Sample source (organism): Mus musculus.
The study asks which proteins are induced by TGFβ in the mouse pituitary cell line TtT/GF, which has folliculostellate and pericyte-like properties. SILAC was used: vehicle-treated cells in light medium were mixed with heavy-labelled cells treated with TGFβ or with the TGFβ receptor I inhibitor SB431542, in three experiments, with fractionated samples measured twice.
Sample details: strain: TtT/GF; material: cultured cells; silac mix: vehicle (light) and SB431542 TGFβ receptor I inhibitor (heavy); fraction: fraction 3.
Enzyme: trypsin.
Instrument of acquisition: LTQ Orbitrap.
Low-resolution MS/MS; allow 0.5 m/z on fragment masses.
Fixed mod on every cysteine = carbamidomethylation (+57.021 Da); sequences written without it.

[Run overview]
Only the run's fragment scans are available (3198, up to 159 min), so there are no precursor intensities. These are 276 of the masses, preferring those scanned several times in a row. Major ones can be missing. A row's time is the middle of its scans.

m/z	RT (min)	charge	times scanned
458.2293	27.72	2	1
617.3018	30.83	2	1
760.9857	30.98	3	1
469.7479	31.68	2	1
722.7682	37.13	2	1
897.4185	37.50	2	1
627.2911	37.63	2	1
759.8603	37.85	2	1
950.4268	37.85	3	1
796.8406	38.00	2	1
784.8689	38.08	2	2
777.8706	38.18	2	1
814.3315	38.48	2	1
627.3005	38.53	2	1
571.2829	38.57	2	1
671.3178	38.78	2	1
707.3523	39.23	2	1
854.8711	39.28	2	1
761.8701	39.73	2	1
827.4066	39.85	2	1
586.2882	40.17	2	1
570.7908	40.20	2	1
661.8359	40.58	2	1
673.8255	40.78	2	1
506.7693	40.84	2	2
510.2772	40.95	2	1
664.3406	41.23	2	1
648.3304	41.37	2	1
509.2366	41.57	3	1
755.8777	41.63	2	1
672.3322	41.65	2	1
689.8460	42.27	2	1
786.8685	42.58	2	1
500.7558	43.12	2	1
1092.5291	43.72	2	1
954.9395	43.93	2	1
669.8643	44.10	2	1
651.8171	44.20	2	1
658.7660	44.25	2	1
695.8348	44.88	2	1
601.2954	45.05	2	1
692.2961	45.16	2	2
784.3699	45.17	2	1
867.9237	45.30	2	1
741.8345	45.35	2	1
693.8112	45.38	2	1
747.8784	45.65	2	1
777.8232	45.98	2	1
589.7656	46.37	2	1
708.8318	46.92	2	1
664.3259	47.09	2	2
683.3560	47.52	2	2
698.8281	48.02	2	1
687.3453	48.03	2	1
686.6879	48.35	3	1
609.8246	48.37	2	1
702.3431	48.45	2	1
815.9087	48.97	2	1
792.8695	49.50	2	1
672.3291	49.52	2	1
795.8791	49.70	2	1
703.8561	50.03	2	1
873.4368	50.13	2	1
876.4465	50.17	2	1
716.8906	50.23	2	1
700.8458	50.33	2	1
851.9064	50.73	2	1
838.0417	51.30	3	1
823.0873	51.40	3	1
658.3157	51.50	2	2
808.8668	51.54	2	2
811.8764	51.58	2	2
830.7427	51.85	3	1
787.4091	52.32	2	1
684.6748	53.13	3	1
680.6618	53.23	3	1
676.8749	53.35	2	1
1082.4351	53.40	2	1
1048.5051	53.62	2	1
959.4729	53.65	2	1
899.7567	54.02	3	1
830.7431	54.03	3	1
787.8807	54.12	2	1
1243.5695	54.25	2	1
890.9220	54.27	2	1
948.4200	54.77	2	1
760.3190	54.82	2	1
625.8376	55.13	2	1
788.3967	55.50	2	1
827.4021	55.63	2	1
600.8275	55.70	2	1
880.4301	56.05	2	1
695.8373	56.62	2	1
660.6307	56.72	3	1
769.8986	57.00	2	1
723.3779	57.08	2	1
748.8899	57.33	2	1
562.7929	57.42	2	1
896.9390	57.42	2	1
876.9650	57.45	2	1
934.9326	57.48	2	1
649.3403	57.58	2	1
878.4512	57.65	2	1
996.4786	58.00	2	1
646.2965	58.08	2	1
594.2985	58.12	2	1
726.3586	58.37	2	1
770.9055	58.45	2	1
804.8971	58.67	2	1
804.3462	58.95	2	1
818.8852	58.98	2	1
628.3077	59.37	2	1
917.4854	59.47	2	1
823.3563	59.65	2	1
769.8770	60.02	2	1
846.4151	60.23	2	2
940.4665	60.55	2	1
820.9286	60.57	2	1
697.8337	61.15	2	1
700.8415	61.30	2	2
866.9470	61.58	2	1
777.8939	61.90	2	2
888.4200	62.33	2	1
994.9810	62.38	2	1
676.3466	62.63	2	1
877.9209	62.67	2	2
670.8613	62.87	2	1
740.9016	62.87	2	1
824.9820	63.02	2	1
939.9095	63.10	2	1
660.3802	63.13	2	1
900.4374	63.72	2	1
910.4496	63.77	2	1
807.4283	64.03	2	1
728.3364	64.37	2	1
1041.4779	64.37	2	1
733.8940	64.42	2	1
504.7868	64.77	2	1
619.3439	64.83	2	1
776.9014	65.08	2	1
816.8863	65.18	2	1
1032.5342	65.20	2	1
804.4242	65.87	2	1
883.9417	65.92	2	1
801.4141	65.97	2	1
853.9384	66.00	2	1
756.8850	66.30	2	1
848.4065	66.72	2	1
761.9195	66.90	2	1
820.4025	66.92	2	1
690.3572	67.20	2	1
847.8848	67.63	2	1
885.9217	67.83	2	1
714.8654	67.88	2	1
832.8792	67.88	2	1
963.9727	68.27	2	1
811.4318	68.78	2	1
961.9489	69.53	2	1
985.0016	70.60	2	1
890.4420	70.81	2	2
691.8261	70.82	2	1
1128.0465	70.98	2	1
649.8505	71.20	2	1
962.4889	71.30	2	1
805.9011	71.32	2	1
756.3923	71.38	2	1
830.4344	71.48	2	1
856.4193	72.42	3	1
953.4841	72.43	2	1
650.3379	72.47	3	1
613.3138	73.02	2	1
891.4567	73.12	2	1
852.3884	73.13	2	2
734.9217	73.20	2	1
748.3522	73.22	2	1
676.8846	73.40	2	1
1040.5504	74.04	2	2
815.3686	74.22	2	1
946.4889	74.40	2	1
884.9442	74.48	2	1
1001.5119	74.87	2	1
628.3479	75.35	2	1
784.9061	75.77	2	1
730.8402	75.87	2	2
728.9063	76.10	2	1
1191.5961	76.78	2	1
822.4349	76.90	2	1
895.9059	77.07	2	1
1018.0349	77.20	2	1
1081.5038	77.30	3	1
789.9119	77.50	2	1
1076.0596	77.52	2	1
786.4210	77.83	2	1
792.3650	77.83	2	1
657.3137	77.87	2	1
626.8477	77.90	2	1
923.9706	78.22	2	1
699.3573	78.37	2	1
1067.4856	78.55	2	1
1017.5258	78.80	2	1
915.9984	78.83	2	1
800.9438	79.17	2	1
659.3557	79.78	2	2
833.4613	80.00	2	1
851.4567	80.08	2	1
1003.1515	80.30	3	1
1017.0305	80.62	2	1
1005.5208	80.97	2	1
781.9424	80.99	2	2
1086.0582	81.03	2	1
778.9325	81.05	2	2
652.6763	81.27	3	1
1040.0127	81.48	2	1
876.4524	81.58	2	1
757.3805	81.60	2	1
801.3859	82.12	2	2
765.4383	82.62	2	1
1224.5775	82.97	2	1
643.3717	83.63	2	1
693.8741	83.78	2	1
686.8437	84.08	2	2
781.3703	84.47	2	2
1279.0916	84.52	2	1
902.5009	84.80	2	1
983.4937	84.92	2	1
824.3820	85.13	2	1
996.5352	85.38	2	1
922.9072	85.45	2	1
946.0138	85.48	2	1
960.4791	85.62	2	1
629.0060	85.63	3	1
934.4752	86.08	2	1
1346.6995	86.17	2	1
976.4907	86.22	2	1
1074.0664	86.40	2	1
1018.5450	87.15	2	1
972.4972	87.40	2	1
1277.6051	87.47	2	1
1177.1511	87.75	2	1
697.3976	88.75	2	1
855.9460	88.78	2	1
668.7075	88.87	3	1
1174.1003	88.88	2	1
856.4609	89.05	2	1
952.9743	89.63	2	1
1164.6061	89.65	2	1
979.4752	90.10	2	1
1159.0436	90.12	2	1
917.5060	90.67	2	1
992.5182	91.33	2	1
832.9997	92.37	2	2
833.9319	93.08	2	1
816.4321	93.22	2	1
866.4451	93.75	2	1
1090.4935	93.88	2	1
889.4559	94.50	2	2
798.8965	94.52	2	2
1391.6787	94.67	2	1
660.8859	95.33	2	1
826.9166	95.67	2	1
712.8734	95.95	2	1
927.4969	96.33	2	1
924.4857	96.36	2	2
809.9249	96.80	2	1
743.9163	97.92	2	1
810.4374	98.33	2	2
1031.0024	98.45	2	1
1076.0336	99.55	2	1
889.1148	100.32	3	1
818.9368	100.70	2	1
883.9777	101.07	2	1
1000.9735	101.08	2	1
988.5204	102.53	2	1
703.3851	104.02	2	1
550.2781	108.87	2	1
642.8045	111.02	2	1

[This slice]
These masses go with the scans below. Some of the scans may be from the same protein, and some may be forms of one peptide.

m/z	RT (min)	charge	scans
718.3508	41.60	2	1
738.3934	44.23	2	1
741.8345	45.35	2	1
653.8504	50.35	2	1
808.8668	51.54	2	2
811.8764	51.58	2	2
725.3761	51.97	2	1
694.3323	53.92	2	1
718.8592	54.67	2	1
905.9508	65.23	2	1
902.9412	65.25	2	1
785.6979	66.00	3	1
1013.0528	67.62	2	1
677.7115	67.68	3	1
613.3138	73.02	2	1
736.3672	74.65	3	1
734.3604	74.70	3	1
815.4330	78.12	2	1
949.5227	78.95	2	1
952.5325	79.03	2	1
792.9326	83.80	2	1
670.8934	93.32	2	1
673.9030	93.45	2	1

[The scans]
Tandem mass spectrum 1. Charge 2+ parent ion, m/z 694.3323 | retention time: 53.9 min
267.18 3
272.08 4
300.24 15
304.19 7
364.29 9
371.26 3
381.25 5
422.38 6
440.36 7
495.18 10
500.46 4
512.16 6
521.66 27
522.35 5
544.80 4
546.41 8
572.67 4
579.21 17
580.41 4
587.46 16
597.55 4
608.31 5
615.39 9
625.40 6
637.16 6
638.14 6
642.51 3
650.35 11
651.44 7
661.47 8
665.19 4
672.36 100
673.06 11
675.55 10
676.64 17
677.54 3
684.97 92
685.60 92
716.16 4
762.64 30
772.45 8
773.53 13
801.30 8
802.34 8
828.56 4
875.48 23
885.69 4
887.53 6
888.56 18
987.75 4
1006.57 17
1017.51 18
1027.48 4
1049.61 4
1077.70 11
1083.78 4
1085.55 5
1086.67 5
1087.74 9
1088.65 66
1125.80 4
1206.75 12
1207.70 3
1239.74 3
First choice: LWAEDGEFTSAR[Label:13C(6)] (confident)
Protein: PALM2-AKAP2 fusion protein (Pakap, O54931)
Fragment annotation: [(300.24, "b2"), (371.26, "b3"), (422.38, "y4-H2O"), (440.36, "y4"), (500.46, "b4"), (587.46, "y5"), (615.39, "b5"), (672.36, "b6"), (684.97, "prec-H2O²⁺"), (773.53, "y7"), (888.56, "y8"), (1017.51, "y9"), (1049.61, "b9"), (1088.65, "y10")]

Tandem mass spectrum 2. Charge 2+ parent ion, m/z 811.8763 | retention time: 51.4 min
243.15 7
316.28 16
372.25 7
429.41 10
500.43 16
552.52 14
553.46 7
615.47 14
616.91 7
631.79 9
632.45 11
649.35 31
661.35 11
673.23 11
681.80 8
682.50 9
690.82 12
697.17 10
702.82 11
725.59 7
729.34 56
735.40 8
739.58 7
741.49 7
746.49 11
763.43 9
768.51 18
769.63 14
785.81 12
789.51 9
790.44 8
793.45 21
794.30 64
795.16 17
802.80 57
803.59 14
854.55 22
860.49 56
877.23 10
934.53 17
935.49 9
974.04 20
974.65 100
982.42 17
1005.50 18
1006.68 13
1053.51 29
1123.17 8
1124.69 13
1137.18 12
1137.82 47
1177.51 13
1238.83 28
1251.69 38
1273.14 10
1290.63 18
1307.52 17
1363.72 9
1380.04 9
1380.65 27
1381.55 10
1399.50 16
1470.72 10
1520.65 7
First choice: LEENYNMNDALYK[Label:13C(6)] (confident)
Protein: Serpin B6 (Serpinb6, Q60854)
Fragment annotation: [(243.15, "b2"), (316.28, "y2"), (372.25, "b3"), (429.41, "y3"), (500.43, "y4"), (615.47, "y5"), (632.45, "b5-NH3"), (649.35, "b5"), (690.82, "y11²⁺"), (729.34, "y6"), (735.40, "a6"), (746.49, "b6-NH3 or y12-H2O²⁺"), (763.43, "b6"), (802.80, "prec-H2O²⁺"), (860.49, "y7"), (974.65, "y8"), (1137.82, "y9"), (1177.51, "b10-NH3"), (1251.69, "y10"), (1290.63, "b11-NH3"), (1307.52, "b11"), (1363.72, "y11-NH3"), (1380.65, "y11"), (1381.55, "y11 iso1"), (1470.72, "b12")]

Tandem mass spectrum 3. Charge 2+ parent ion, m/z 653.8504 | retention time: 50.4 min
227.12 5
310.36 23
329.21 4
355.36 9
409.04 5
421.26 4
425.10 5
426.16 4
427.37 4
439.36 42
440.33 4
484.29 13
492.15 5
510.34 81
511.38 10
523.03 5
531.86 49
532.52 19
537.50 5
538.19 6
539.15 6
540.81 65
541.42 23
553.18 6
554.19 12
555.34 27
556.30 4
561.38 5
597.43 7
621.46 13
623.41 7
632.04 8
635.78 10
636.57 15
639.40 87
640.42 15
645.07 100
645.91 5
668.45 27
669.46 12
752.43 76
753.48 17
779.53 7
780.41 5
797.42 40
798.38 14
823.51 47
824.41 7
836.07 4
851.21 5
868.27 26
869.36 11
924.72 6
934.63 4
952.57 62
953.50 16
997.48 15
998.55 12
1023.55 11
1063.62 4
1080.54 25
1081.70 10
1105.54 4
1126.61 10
First choice: LLQEALEAEER[Label:13C(6)] (confident)
Protein: PDZ and LIM domain protein 2 (Pdlim2, Q8R1G6)
Fragment annotation: [(227.12, "b2"), (310.36, "y2"), (355.36, "b3"), (421.26, "y3-H2O"), (439.36, "y3"), (440.33, "y3 iso1"), (484.29, "b4"), (510.34, "y4"), (511.38, "y4 iso1"), (531.86, "y9-H2O²⁺"), (537.50, "b5-H2O"), (540.81, "y9²⁺"), (555.34, "b5"), (556.30, "b5 iso1"), (597.43, "y10²⁺"), (639.40, "y5"), (640.42, "y5 iso1"), (645.07, "prec-H2O²⁺"), (668.45, "b6"), (669.46, "b6 iso1"), (752.43, "y6"), (753.48, "y6 iso1"), (779.53, "b7-H2O"), (797.42, "b7"), (798.38, "b7 iso1"), (823.51, "y7"), (824.41, "y7 iso1"), (934.63, "y8-H2O"), (952.57, "y8"), (953.50, "y8 iso1"), (997.48, "b9"), (998.55, "b9 iso1"), (1063.62, "y9-NH3"), (1080.54, "y9"), (1081.70, "y9 iso1"), (1126.61, "b10")]

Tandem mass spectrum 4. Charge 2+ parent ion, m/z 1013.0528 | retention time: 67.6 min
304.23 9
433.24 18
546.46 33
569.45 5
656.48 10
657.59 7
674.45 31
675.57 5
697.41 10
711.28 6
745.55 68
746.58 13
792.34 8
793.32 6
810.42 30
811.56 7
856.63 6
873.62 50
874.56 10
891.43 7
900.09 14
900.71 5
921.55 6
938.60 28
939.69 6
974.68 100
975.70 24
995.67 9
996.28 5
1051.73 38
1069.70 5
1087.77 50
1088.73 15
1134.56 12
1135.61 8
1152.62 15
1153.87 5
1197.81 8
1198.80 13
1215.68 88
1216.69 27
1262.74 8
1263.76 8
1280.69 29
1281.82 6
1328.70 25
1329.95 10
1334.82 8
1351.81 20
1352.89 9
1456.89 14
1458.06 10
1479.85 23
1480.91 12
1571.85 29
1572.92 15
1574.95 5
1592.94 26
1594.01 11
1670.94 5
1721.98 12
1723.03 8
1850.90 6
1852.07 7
First choice: IIGAVDQIQLTQAQLEER (confident)
Protein: Caveolae-associated protein 1 (Cavin1, O54724)
Fragment annotation: [(304.23, "y2"), (433.24, "y3"), (546.46, "y4"), (569.45, "b6"), (674.45, "y5"), (675.57, "y5 iso1"), (697.41, "b7"), (745.55, "y6"), (746.58, "y6 iso1"), (792.34, "b8-H2O"), (810.42, "b8"), (811.56, "b8 iso1"), (856.63, "y7-NH3"), (873.62, "y7"), (874.56, "y7 iso1"), (900.09, "y16²⁺"), (921.55, "b9-NH3"), (938.60, "b9"), (939.69, "b9 iso1"), (974.68, "y8"), (975.70, "y8 iso1"), (1051.73, "b10"), (1069.70, "y9-H2O"), (1087.77, "y9"), (1088.73, "y9 iso1"), (1134.56, "b11-H2O"), (1135.61, "b11-H2O iso1"), (1152.62, "b11"), (1197.81, "y10-H2O"), (1198.80, "y10-NH3"), (1215.68, "y10"), (1216.69, "y10 iso1"), (1262.74, "b12-H2O"), (1263.76, "b12-NH3"), (1280.69, "b12"), (1281.82, "b12 iso1"), (1328.70, "y11"), (1334.82, "b13-NH3"), (1351.81, "b13"), (1352.89, "b13 iso1"), (1456.89, "y12"), (1458.06, "y12 iso1"), (1479.85, "b14"), (1480.91, "b14 iso1"), (1571.85, "y13"), (1572.92, "y13 iso1"), (1574.95, "b15-H2O"), (1592.94, "b15"), (1594.01, "b15 iso1"), (1670.94, "y14"), (1721.98, "b16"), (1723.03, "b16 iso1"), (1850.90, "b17"), (1852.07, "b17 iso1")]

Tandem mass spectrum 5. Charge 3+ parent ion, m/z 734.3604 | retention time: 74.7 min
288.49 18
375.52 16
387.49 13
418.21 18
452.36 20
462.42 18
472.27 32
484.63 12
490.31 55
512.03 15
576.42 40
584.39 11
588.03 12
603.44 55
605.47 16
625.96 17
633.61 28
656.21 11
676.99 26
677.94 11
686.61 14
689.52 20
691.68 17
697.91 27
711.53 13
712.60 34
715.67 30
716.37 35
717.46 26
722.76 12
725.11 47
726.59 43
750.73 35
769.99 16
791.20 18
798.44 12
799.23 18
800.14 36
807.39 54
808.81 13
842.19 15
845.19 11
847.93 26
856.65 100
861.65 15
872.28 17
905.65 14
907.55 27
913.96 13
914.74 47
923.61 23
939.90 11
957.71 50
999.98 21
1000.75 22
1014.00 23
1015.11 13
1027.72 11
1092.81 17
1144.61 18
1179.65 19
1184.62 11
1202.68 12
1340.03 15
First choice: LHDINAQMVEDQGFLDSLR (confident)
Protein: AP-2 complex subunit beta (Ap2b1, Q9DBG3)
Fragment annotation: [(462.42, "b8²⁺"), (490.31, "y4"), (512.03, "b9²⁺"), (576.42, "b10²⁺"), (603.44, "y5"), (697.91, "b12²⁺"), (726.59, "b13²⁺"), (750.73, "y6"), (800.14, "b14²⁺"), (807.39, "y7"), (856.65, "b15²⁺"), (913.96, "b16²⁺"), (923.61, "b8"), (957.71, "b17²⁺"), (1014.00, "b18²⁺"), (1179.65, "y10")]

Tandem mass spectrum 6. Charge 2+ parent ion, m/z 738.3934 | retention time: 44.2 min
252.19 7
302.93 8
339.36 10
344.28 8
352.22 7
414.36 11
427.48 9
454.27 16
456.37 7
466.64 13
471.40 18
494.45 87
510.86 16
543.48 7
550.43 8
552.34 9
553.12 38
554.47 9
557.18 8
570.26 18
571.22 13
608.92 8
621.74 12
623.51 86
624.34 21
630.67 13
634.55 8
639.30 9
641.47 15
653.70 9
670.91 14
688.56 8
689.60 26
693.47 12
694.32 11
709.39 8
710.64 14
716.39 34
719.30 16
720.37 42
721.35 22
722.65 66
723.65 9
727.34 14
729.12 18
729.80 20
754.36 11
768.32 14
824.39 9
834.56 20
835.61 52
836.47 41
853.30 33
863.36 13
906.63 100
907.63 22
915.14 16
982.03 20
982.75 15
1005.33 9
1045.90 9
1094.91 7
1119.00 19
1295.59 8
First choice: VGAENVAIVEPSER[Label:13C(6)] (confident)
Protein: Sulfide:quinone oxidoreductase, mitochondrial (Sqor, Q9R112)
Fragment annotation: [(339.36, "b4-H2O"), (454.27, "b5-NH3"), (471.40, "b5"), (494.45, "y4"), (552.34, "b6-H2O"), (570.26, "b6"), (623.51, "y5"), (624.34, "y5 iso1"), (641.47, "b7"), (722.65, "y6"), (723.65, "y6 iso1"), (729.80, "prec-H2O²⁺"), (754.36, "b8"), (835.61, "y7"), (906.63, "y8"), (907.63, "y8 iso1"), (982.75, "b10"), (1295.59, "b13")]

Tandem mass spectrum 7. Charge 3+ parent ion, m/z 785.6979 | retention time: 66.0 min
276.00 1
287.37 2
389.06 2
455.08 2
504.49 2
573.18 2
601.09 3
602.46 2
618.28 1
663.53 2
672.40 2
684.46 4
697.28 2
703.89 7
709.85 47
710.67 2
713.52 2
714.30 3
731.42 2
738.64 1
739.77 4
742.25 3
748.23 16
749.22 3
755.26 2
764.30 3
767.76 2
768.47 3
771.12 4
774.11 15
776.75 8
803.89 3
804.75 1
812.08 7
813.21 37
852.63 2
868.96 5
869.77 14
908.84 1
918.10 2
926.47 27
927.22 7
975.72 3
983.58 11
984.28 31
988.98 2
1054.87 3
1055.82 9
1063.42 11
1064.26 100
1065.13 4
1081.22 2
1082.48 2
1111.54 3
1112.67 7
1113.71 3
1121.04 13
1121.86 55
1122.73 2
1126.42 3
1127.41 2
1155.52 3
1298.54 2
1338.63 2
First choice: IDCDNLEQYFMQQGGGPDK[Label:13C(6)]K[Label:13C(6)] (confident)
Protein: ATP-dependent RNA helicase DDX1 (Ddx1, Q91VR5)
Fragment annotation: [(389.06, "b3"), (684.46, "y12²⁺"), (709.85, "y18³⁺"), (714.30, "b6-NH3"), (748.23, "y13²⁺ or y19³⁺"), (803.89, "y14-H2O²⁺"), (813.21, "y14²⁺"), (869.77, "y15²⁺"), (926.47, "y9 or y16²⁺"), (984.28, "y17²⁺"), (1055.82, "y18-NH3²⁺"), (1064.26, "y18²⁺"), (1112.67, "y19-H2O²⁺"), (1121.86, "y19²⁺"), (1298.54, "b10")]

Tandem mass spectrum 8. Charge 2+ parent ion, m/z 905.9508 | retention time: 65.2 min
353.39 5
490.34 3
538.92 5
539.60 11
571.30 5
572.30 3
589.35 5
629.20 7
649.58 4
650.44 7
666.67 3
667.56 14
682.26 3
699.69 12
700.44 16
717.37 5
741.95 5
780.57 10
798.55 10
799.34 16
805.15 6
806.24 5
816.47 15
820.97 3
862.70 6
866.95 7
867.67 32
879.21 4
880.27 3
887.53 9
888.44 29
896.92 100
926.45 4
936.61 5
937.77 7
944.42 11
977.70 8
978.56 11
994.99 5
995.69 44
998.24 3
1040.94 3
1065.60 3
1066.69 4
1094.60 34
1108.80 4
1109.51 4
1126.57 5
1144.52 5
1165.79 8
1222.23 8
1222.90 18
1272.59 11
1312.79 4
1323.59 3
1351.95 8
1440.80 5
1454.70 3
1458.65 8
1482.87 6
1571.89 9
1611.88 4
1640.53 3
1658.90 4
First choice: QAEMEGAVQSIQGELSK[Label:13C(6)] (confident)
Protein: Caveolae-associated protein 1 (Cavin1, O54724)
Fragment annotation: [(353.39, "y3"), (539.60, "y5"), (571.30, "b5-H2O"), (589.35, "b5"), (629.20, "b6-NH3"), (649.58, "y6-H2O"), (650.44, "y6-NH3"), (667.56, "y6"), (700.44, "b7-NH3"), (717.37, "b7"), (741.95, "y14²⁺"), (780.57, "y7"), (798.55, "b8-H2O"), (799.34, "b8-NH3"), (816.47, "b8"), (867.67, "y8"), (896.92, "prec-H2O²⁺"), (926.45, "b9-H2O"), (944.42, "b9"), (977.70, "y9-H2O"), (978.56, "y9-NH3"), (995.69, "y9"), (1094.60, "y10"), (1126.57, "b11-H2O"), (1144.52, "b11"), (1165.79, "y11"), (1222.90, "y12"), (1272.59, "b12"), (1312.79, "b13-NH3"), (1351.95, "y13"), (1440.80, "b14-H2O"), (1458.65, "b14"), (1482.87, "y14"), (1571.89, "b15"), (1611.88, "y15"), (1658.90, "b16")]

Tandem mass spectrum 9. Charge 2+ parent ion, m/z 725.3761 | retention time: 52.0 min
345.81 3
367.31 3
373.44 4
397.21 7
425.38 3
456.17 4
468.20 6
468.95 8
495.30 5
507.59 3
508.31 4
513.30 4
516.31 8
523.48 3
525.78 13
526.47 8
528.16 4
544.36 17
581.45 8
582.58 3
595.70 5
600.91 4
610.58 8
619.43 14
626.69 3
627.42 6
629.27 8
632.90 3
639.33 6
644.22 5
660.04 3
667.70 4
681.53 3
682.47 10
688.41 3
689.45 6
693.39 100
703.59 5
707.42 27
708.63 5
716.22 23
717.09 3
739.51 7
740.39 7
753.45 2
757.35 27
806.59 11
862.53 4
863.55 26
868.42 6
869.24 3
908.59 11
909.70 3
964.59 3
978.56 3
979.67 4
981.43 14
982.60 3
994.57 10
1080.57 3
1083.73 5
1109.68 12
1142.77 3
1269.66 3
First choice: VLQDMGLPTGAEGR[Label:13C(6)] (confident)
Protein: Interleukin enhancer-binding factor 3 (Ilf3, Q9Z1X4)
Fragment annotation: [(367.31, "y3"), (456.17, "b4"), (495.30, "y5"), (619.43, "y12²⁺"), (627.42, "b6-NH3"), (644.22, "b6"), (693.39, "y7"), (716.22, "prec-H2O²⁺"), (739.51, "b7-H2O"), (740.39, "b7-NH3"), (757.35, "b7"), (806.59, "y8"), (863.55, "y9"), (994.57, "y10"), (1083.73, "b11"), (1109.68, "y11"), (1269.66, "b13")]

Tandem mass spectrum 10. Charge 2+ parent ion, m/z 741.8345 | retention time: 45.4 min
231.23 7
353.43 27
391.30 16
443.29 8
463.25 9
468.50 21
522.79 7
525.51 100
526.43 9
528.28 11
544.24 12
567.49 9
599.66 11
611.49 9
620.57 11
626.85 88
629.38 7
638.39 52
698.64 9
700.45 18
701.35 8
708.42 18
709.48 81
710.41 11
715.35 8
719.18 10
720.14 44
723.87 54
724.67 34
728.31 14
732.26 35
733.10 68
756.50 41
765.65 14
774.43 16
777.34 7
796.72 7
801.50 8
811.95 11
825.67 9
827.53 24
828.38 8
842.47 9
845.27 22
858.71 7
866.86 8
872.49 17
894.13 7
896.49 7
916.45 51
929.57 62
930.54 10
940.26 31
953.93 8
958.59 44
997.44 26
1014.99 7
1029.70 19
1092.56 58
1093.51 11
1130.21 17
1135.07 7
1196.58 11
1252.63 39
First choice: TECYGYALGDATR[Label:13C(6)] (confident)
Protein: Serine/threonine-protein phosphatase 5 (Ppp5c, Q60676)
Fragment annotation: [(231.23, "b2"), (353.43, "y3"), (391.30, "b3"), (468.50, "y4"), (525.51, "y5"), (526.43, "y5 iso1"), (611.49, "b5"), (626.85, "y11²⁺"), (638.39, "y6"), (709.48, "y7"), (710.41, "y7 iso1"), (733.10, "prec-H2O²⁺"), (774.43, "b6"), (827.53, "b7-H2O"), (828.38, "b7-H2O iso1"), (845.27, "b7"), (872.49, "y8"), (929.57, "y9"), (930.54, "y9 iso1"), (958.59, "b8"), (997.44, "b9-H2O"), (1092.56, "y10"), (1093.51, "y10 iso1"), (1252.63, "y11")]

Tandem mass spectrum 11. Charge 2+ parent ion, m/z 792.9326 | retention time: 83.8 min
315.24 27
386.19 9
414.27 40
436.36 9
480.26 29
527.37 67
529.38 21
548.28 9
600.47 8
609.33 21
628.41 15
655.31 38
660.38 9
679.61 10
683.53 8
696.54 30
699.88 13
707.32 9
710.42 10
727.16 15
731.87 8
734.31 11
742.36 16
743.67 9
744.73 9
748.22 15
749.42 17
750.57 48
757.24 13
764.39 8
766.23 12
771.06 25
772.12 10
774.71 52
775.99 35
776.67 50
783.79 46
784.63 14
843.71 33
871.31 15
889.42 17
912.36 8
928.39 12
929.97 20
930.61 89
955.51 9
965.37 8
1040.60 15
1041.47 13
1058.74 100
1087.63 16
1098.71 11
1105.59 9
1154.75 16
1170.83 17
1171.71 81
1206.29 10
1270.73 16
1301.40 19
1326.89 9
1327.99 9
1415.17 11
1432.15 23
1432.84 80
First choice: DAQVLQSFSETLLK[Label:13C(6)] (confident)
Protein: Tubulin-specific chaperone D (Tbcd, Q8BYA0)
Fragment annotation: [(315.24, "b3"), (386.19, "a4"), (414.27, "b4"), (527.37, "b5"), (609.33, "y5"), (655.31, "b6"), (696.54, "y6"), (699.88, "y12²⁺"), (742.36, "b7"), (783.79, "prec-H2O²⁺"), (843.71, "y7"), (889.42, "b8"), (930.61, "y8"), (1058.74, "y9"), (1087.63, "b10-H2O"), (1105.59, "b10"), (1154.75, "y10-NH3"), (1171.71, "y10"), (1270.73, "y11"), (1432.84, "b13")]

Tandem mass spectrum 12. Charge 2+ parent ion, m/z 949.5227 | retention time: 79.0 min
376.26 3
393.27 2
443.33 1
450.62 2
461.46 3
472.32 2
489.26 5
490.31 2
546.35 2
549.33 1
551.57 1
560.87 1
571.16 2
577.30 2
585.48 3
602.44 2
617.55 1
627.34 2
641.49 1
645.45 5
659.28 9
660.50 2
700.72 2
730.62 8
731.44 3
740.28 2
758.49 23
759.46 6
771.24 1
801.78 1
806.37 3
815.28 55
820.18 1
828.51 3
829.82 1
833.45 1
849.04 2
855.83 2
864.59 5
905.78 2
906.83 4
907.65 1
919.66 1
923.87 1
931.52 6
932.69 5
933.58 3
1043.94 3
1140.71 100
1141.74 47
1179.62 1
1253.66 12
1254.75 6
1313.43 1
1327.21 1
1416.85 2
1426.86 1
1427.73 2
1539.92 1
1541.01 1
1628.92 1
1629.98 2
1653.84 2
First choice: LGVPDYIPSQQDILLAR (confident)
Protein: Guanine nucleotide-binding protein subunit alpha-13 (Gna13, P27601)
Fragment annotation: [(472.32, "y4"), (571.16, "y10²⁺"), (585.48, "y5"), (645.45, "b6"), (730.62, "a7"), (758.49, "b7"), (759.46, "b7 iso1"), (815.28, "y14²⁺"), (828.51, "y7"), (864.59, "y15²⁺"), (1140.71, "y10"), (1141.74, "y10 iso1"), (1253.66, "y11"), (1254.75, "y11 iso1"), (1416.85, "y12"), (1539.92, "b14"), (1541.01, "b14 iso1")]

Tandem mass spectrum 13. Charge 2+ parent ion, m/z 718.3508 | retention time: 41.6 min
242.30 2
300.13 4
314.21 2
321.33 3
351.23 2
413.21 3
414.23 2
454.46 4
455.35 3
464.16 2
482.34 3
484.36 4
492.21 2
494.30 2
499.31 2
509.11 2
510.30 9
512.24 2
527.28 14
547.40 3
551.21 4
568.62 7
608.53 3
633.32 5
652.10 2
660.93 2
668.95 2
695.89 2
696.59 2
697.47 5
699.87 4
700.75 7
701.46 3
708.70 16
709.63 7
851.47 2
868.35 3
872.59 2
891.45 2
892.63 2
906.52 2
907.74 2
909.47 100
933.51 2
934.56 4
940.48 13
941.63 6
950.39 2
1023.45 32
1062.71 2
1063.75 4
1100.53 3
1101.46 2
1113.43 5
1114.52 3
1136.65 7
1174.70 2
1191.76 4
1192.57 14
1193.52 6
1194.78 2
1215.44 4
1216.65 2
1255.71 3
First choice: VAELNPDENCIR[Label:13C(6)] (confident)
Protein: Sulfide:quinone oxidoreductase, mitochondrial (Sqor, Q9R112)
Fragment annotation: [(300.13, "b3"), (413.21, "b4"), (454.46, "y3"), (499.31, "a5"), (510.30, "b5-NH3"), (527.28, "b5"), (697.47, "y5"), (851.47, "b8-NH3"), (868.35, "b8"), (909.47, "y7"), (1023.45, "y8"), (1136.65, "y9"), (1255.71, "b11")]

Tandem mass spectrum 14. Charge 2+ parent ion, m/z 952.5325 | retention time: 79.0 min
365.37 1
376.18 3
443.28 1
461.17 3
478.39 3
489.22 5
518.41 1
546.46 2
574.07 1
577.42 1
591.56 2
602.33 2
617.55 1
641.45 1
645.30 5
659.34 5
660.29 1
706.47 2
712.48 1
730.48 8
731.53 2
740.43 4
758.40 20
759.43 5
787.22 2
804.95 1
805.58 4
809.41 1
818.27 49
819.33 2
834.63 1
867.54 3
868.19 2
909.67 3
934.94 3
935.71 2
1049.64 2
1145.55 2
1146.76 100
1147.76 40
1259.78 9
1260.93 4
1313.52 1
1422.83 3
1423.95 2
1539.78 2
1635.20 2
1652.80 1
Compared with scan 12, the neutral mass is about 6.02 Da heavier. Shared peaks include scan 12's b6 and b7. Shifted by that mass: that scan's y4 to 478.39, y5 to 591.56, y7 to 834.63, y10 to 1146.76, y11 to 1259.78.
First choice: LGVPDYIPSQQDILLAR[Label:13C(6)] (confident)
Protein: Guanine nucleotide-binding protein subunit alpha-13 (Gna13, P27601)
Fragment annotation: [(365.37, "y3"), (478.39, "y4"), (591.56, "y5"), (645.30, "b6"), (706.47, "y6"), (730.48, "a7"), (740.43, "b7-H2O"), (758.40, "b7"), (759.43, "b7 iso1"), (818.27, "y14²⁺"), (834.63, "y7"), (867.54, "y15²⁺"), (1049.64, "y9"), (1146.76, "y10"), (1147.76, "y10 iso1"), (1259.78, "y11"), (1260.93, "y11 iso1"), (1422.83, "y12"), (1423.95, "y12 iso1")]

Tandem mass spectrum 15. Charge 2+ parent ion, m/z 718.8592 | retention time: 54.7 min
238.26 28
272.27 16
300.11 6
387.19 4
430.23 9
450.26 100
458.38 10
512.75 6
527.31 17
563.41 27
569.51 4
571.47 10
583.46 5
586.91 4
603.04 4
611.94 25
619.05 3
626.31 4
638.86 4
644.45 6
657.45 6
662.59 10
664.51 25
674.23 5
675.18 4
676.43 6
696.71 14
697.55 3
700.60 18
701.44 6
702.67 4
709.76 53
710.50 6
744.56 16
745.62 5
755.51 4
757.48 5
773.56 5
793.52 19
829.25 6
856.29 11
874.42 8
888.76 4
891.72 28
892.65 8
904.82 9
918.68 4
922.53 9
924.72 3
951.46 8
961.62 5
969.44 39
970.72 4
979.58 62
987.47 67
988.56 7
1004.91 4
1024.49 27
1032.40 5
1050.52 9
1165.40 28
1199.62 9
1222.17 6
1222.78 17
First choice: ITGWGEETLPDGR[Label:13C(6)] (confident)
Protein: Tubulointerstitial nephritis antigen-like (Tinagl1, Q99JR5)
Fragment annotation: [(238.26, "y2"), (272.27, "b3"), (450.26, "y4"), (458.38, "b4"), (563.41, "y5"), (583.46, "y10²⁺"), (611.94, "y11²⁺"), (626.31, "b6-H2O"), (644.45, "b6"), (662.59, "y12²⁺"), (664.51, "y6"), (709.76, "prec-H2O²⁺"), (755.51, "b7-H2O"), (773.56, "b7"), (793.52, "y7"), (874.42, "b8"), (922.53, "y8"), (961.62, "y9-H2O"), (979.58, "y9"), (987.47, "b9"), (988.56, "b9 iso1"), (1199.62, "b11"), (1222.78, "y11")]

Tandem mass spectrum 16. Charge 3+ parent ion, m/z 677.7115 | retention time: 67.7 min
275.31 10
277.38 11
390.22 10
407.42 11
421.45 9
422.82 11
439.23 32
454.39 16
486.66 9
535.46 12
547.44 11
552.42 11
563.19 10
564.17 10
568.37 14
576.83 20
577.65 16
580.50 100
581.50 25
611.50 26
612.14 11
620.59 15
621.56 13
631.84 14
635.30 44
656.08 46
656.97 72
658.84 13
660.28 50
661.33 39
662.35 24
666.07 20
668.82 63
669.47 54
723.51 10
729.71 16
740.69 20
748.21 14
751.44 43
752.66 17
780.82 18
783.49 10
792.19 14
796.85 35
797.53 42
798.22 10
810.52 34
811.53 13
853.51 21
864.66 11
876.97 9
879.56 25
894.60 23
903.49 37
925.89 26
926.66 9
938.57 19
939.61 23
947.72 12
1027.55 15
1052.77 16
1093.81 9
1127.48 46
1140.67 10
Against scan 4, the neutral mass is about 6.02 Da heavier. The peaks in common include that scan's b8 and b9. Moved by the same mass: that scan's y3 to 439.23, y4 to 552.42, y6 to 751.44, y7 to 879.56, y9 to 1093.81.
First choice: IIGAVDQIQLTQAQLEER[Label:13C(6)] (leaning)
Protein: Caveolae-associated protein 1 (Cavin1, O54724), if the peptide is right
Fragment annotation: [(439.23, "y3"), (454.39, "b5"), (547.44, "y9²⁺"), (552.42, "y4"), (576.83, "b11²⁺"), (611.50, "y10²⁺"), (740.69, "b14²⁺"), (751.44, "y6"), (796.85, "b15²⁺"), (810.52, "b8"), (811.53, "b8 iso1"), (879.56, "y7"), (938.57, "b9"), (1093.81, "y9")]

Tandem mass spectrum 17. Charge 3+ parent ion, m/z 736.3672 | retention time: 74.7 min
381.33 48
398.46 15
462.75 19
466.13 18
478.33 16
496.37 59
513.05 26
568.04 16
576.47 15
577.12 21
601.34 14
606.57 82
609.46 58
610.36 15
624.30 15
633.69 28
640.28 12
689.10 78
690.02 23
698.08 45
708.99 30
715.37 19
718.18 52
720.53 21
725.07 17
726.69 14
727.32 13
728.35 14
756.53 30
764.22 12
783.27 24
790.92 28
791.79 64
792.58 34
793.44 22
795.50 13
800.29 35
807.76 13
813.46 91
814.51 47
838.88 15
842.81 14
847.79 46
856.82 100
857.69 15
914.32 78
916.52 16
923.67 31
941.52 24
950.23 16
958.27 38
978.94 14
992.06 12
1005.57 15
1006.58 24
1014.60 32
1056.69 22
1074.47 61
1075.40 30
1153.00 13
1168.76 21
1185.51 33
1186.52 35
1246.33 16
Against scan 5, the neutral mass is about 6.02 Da heavier. Shared peaks include that scan's b10²⁺, b12²⁺, b13²⁺, b14²⁺, b15²⁺ and b16²⁺. Moved by the same mass: scan 5's y4 to 496.37, y5 to 609.46, y6 to 756.53, y7 to 813.46.
First choice: LHDINAQMVEDQGFLDSLR[Label:13C(6)] (confident)
Protein: AP-2 complex subunit beta (Ap2b1, Q9DBG3)
Fragment annotation: [(381.33, "y3"), (478.33, "y4-H2O"), (496.37, "y4"), (576.47, "b10²⁺"), (609.46, "y5"), (610.36, "y5 iso1"), (698.08, "b12²⁺"), (726.69, "b13²⁺"), (756.53, "y6"), (790.92, "b14-H2O²⁺"), (795.50, "y7-H2O"), (800.29, "b14²⁺"), (813.46, "y7"), (814.51, "y7 iso1"), (856.82, "b15²⁺"), (914.32, "b16²⁺"), (941.52, "y8"), (978.94, "y17²⁺"), (1056.69, "y9")]

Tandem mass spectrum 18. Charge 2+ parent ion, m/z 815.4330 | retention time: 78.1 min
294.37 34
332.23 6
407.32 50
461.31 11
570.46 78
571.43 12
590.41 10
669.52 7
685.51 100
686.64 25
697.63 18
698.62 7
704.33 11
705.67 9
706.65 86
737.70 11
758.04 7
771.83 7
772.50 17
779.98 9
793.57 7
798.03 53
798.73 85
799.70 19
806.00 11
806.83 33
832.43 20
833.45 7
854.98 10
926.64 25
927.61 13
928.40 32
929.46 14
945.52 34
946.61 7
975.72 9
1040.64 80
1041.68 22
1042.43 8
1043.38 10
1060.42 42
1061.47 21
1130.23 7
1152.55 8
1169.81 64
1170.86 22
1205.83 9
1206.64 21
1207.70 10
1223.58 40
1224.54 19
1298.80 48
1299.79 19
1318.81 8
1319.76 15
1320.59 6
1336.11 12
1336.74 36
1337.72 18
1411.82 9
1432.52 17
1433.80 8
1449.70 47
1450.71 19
First choice: AFLEENQLDYIIR[Label:13C(6)] (confident)
Protein: Serine/threonine-protein phosphatase 5 (Ppp5c, Q60676)
Fragment annotation: [(294.37, "y2"), (332.23, "b3"), (407.32, "y3"), (461.31, "b4"), (570.46, "y4"), (571.43, "y4 iso1"), (590.41, "b5"), (685.51, "y5"), (686.64, "y5 iso1"), (697.63, "y11-H2O²⁺"), (704.33, "b6"), (706.65, "y11²⁺"), (779.98, "y12²⁺"), (798.73, "y6"), (799.70, "y6 iso1"), (806.83, "prec-H2O²⁺"), (832.43, "b7"), (833.45, "b7 iso1"), (926.64, "y7"), (945.52, "b8"), (946.61, "b8 iso1"), (1040.64, "y8"), (1041.68, "y8 iso1"), (1042.43, "b9-H2O"), (1060.42, "b9"), (1061.47, "b9 iso1"), (1152.55, "y9-NH3"), (1169.81, "y9"), (1170.86, "y9 iso1"), (1206.64, "b10-NH3"), (1207.70, "b10-NH3 iso1"), (1223.58, "b10"), (1224.54, "b10 iso1"), (1298.80, "y10"), (1299.79, "y10 iso1"), (1318.81, "b11-H2O"), (1319.76, "b11-NH3"), (1320.59, "b11-NH3 iso1"), (1336.74, "b11"), (1337.72, "b11 iso1"), (1411.82, "y11"), (1449.70, "b12"), (1450.71, "b12 iso1")]

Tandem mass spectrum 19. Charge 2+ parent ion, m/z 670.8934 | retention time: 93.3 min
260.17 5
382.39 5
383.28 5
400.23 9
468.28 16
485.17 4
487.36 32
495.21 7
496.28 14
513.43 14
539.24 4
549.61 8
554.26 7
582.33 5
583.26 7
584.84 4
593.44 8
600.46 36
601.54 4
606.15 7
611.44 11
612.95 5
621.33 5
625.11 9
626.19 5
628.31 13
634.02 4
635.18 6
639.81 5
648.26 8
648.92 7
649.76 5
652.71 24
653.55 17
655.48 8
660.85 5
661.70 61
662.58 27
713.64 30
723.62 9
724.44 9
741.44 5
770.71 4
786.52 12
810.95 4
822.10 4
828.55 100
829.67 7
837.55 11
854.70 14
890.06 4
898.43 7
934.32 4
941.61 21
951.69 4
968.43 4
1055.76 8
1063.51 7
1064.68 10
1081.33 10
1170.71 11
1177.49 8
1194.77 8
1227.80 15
First choice: IGDNLDILNLLK (confident)
Protein: Uveal autoantigen with coiled-coil domains and ankyrin repeats (Uaca, Q8CGB3)
Fragment annotation: [(260.17, "y2"), (383.28, "b4-NH3"), (400.23, "b4"), (487.36, "y4"), (495.21, "b5-H2O"), (496.28, "b5-NH3"), (513.43, "b5"), (600.46, "y5"), (601.54, "y5 iso1"), (628.31, "b6"), (661.70, "prec-H2O²⁺"), (713.64, "y6"), (741.44, "b7"), (828.55, "y7"), (829.67, "y7 iso1"), (837.55, "b8-NH3"), (941.61, "y8"), (968.43, "b9"), (1055.76, "y9"), (1064.68, "b10-NH3"), (1170.71, "y10"), (1194.77, "b11"), (1227.80, "y11")]

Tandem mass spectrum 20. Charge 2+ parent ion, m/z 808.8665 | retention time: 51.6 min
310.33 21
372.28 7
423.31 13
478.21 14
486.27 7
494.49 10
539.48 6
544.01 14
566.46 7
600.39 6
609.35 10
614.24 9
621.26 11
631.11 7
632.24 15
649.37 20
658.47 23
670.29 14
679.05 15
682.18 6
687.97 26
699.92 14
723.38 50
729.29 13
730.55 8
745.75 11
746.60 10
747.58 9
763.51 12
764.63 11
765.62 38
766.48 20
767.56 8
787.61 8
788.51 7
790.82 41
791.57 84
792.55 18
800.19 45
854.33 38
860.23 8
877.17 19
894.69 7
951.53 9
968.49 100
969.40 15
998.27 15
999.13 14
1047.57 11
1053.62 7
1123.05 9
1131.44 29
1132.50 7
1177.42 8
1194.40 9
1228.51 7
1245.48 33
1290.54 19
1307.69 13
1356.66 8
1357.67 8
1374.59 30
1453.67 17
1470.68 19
Compared with scan 2, this peptide measures about 6.02 Da lighter. The peaks in common include that scan's b3, b5, b6, b11 and b12. Shifted by that mass: that scan's y2 to 310.33, y3 to 423.31, y4 to 494.49, y5 to 609.35, y6 to 723.38.
First choice: LEENYNMNDALYK (confident)
Protein: Serpin B6 (Serpinb6, Q60854)
Fragment annotation: [(310.33, "y2"), (372.28, "b3"), (423.31, "y3"), (486.27, "b4"), (494.49, "y4"), (566.46, "y9²⁺"), (609.35, "y5"), (621.26, "a5"), (631.11, "b5-H2O"), (632.24, "b5-NH3"), (649.37, "b5"), (687.97, "y11²⁺"), (723.38, "y6"), (763.51, "b6"), (800.19, "prec-H2O²⁺"), (854.33, "y7"), (951.53, "y8-NH3"), (968.49, "y8"), (969.40, "y8 iso1"), (1131.44, "y9"), (1132.50, "y9 iso1"), (1177.42, "b10-NH3"), (1194.40, "b10"), (1228.51, "y10-NH3"), (1245.48, "y10"), (1290.54, "b11-NH3"), (1307.69, "b11"), (1356.66, "y11-H2O"), (1374.59, "y11"), (1453.67, "b12-NH3"), (1470.68, "b12")]

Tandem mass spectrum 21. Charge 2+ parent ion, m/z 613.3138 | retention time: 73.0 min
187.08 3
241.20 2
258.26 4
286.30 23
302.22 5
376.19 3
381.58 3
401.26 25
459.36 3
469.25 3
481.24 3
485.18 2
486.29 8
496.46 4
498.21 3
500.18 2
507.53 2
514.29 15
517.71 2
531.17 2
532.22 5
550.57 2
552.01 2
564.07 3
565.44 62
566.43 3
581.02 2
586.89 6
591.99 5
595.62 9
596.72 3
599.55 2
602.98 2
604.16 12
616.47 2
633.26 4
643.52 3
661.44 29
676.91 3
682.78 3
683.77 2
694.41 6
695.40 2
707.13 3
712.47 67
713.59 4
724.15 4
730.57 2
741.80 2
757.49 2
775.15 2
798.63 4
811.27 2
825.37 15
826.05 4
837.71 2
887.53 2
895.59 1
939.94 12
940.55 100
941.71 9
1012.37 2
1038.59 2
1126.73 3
First choice: VWDLFPEADK[Label:13C(6)] (confident)
Protein: Eukaryotic translation initiation factor 3 subunit C (Eif3c, Q8R1B4)
Fragment annotation: [(258.26, "a2"), (286.30, "b2"), (401.26, "b3"), (486.29, "a4"), (496.46, "b4-H2O"), (514.29, "b4"), (565.44, "y5"), (566.43, "y5 iso1"), (604.16, "prec-H2O²⁺"), (643.52, "b5-H2O"), (661.44, "b5"), (694.41, "y6-H2O"), (712.47, "y6"), (713.59, "y6 iso1"), (825.37, "y7"), (887.53, "b7"), (940.55, "y8"), (941.71, "y8 iso1"), (1126.73, "y9")]

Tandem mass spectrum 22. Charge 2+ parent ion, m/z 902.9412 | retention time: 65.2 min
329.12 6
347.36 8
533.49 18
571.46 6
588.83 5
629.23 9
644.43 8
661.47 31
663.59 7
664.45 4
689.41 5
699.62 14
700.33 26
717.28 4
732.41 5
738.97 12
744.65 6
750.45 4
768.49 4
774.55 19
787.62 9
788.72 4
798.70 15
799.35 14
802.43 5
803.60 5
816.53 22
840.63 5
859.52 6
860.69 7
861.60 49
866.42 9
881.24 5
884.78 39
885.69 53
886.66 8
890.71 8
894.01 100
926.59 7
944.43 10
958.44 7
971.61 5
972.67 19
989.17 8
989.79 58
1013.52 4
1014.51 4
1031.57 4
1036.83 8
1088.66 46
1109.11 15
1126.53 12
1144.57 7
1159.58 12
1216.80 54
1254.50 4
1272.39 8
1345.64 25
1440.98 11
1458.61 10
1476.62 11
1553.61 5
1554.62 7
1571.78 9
Relative to scan 8, this peptide measures about 6.02 Da lighter. Recurring here: that scan's b7, b8, b9, b11, b14 and b15. Shifted by that mass: that scan's y3 to 347.36, y5 to 533.49, y6 to 661.47, y7 to 774.55, y8 to 861.60.
First choice: QAEMEGAVQSIQGELSK (confident)
Protein: Caveolae-associated protein 1 (Cavin1, O54724)
Fragment annotation: [(329.12, "b3"), (347.36, "y3"), (533.49, "y5"), (629.23, "b6-NH3"), (644.43, "y6-NH3"), (661.47, "y6"), (689.41, "a7"), (700.33, "b7-NH3"), (717.28, "b7"), (738.97, "y14²⁺"), (774.55, "y7"), (799.35, "b8-NH3"), (816.53, "b8"), (861.60, "y8"), (894.01, "prec-H2O²⁺"), (926.59, "b9-H2O"), (944.43, "b9"), (971.61, "y9-H2O"), (972.67, "y9-NH3"), (989.79, "y9"), (1013.52, "b10-H2O"), (1014.51, "b10-NH3"), (1031.57, "b10"), (1088.66, "y10"), (1126.53, "b11-H2O"), (1144.57, "b11"), (1159.58, "y11"), (1216.80, "y12"), (1345.64, "y13"), (1458.61, "b14"), (1476.62, "y14"), (1571.78, "b15")]

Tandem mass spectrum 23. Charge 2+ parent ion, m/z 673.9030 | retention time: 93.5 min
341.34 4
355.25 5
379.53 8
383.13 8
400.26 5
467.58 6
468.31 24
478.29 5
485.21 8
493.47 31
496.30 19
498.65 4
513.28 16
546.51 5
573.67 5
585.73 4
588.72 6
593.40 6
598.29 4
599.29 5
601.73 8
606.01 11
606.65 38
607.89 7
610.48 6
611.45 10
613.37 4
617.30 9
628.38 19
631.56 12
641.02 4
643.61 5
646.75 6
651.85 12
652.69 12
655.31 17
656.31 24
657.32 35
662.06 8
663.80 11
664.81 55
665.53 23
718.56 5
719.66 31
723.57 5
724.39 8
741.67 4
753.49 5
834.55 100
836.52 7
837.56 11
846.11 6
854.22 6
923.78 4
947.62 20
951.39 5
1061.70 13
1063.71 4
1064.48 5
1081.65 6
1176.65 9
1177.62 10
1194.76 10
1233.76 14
Compared with scan 19, this peptide measures about 6.02 Da heavier. Recurring here: that scan's b4, b5, b6 and b11. Shifted by that mass: scan 19's y4 to 493.47, y5 to 606.65, y6 to 719.66, y7 to 834.55, y8 to 947.62.
First choice: IGDNLDILNLLK[Label:13C(6)] (confident)
Protein: Uveal autoantigen with coiled-coil domains and ankyrin repeats (Uaca, Q8CGB3)
Fragment annotation: [(379.53, "y3"), (383.13, "b4-NH3"), (400.26, "b4"), (493.47, "y4"), (496.30, "b5-NH3"), (513.28, "b5"), (606.65, "y5"), (628.38, "b6"), (664.81, "prec-H2O²⁺"), (719.66, "y6"), (724.39, "b7-NH3"), (834.55, "y7"), (836.52, "b8-H2O"), (837.56, "b8-NH3"), (947.62, "y8"), (1061.70, "y9"), (1063.71, "b10-H2O"), (1081.65, "b10"), (1176.65, "y10"), (1177.62, "b11-NH3"), (1194.76, "b11"), (1233.76, "y11")]

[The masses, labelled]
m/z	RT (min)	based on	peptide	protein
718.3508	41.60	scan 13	VAELNPDENCIR[Label:13C(6)]	Sqor
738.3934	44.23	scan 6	VGAENVAIVEPSER[Label:13C(6)]	Sqor
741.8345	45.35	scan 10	TECYGYALGDATR[Label:13C(6)]	Ppp5c
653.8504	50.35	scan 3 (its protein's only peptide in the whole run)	LLQEALEAEER[Label:13C(6)]	Pdlim2 (rests on one peptide)
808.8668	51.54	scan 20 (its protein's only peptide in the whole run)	LEENYNMNDALYK	Serpinb6 (rests on one peptide)
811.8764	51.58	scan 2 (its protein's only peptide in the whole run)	LEENYNMNDALYK[Label:13C(6)]	Serpinb6 (rests on one peptide)
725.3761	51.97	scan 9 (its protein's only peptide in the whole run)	VLQDMGLPTGAEGR[Label:13C(6)]	Ilf3 (rests on one peptide)
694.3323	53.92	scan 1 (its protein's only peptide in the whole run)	LWAEDGEFTSAR[Label:13C(6)]	Pakap (rests on one peptide)
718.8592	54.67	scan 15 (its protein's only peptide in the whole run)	ITGWGEETLPDGR[Label:13C(6)]	Tinagl1 (rests on one peptide)
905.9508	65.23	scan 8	QAEMEGAVQSIQGELSK[Label:13C(6)]	Cavin1
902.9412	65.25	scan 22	QAEMEGAVQSIQGELSK	Cavin1
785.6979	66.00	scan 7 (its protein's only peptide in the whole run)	IDCDNLEQYFMQQGGGPDK[Label:13C(6)]K[Label:13C(6)]	Ddx1 (rests on one peptide)
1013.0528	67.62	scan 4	IIGAVDQIQLTQAQLEER	Cavin1
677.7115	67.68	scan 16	IIGAVDQIQLTQAQLEER[Label:13C(6)] (uncertain)	Cavin1, if the peptide is right
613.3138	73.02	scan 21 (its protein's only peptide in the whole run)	VWDLFPEADK[Label:13C(6)]	Eif3c (rests on one peptide)
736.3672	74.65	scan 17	LHDINAQMVEDQGFLDSLR[Label:13C(6)]	Ap2b1
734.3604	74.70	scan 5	LHDINAQMVEDQGFLDSLR	Ap2b1
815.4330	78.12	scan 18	AFLEENQLDYIIR[Label:13C(6)]	Ppp5c
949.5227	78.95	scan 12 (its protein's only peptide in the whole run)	LGVPDYIPSQQDILLAR	Gna13 (rests on one peptide)
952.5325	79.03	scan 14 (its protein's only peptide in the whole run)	LGVPDYIPSQQDILLAR[Label:13C(6)]	Gna13 (rests on one peptide)
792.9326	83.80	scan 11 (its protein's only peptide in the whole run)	DAQVLQSFSETLLK[Label:13C(6)]	Tbcd (rests on one peptide)
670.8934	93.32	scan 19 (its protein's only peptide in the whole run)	IGDNLDILNLLK	Uaca (rests on one peptide)
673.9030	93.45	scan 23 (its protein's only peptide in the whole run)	IGDNLDILNLLK[Label:13C(6)]	Uaca (rests on one peptide)

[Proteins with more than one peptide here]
- Scans 4, 8 and 22: 2 peptides of Caveolae-associated protein 1 (Cavin1, O54724). These scans cover residues 63-97 of its 392 residues. Scan 16 may belong here too.
- Scans 6 and 13: 2 peptides of Sulfide:quinone oxidoreductase, mitochondrial (Sqor, Q9R112). These scans cover residues 66-79 and 118-129 of its 450 residues.
- Scans 10 and 18: 2 peptides of Serine/threonine-protein phosphatase 5 (Ppp5c, Q60676). These scans cover residues 75-87 and 413-425 of its 499 residues.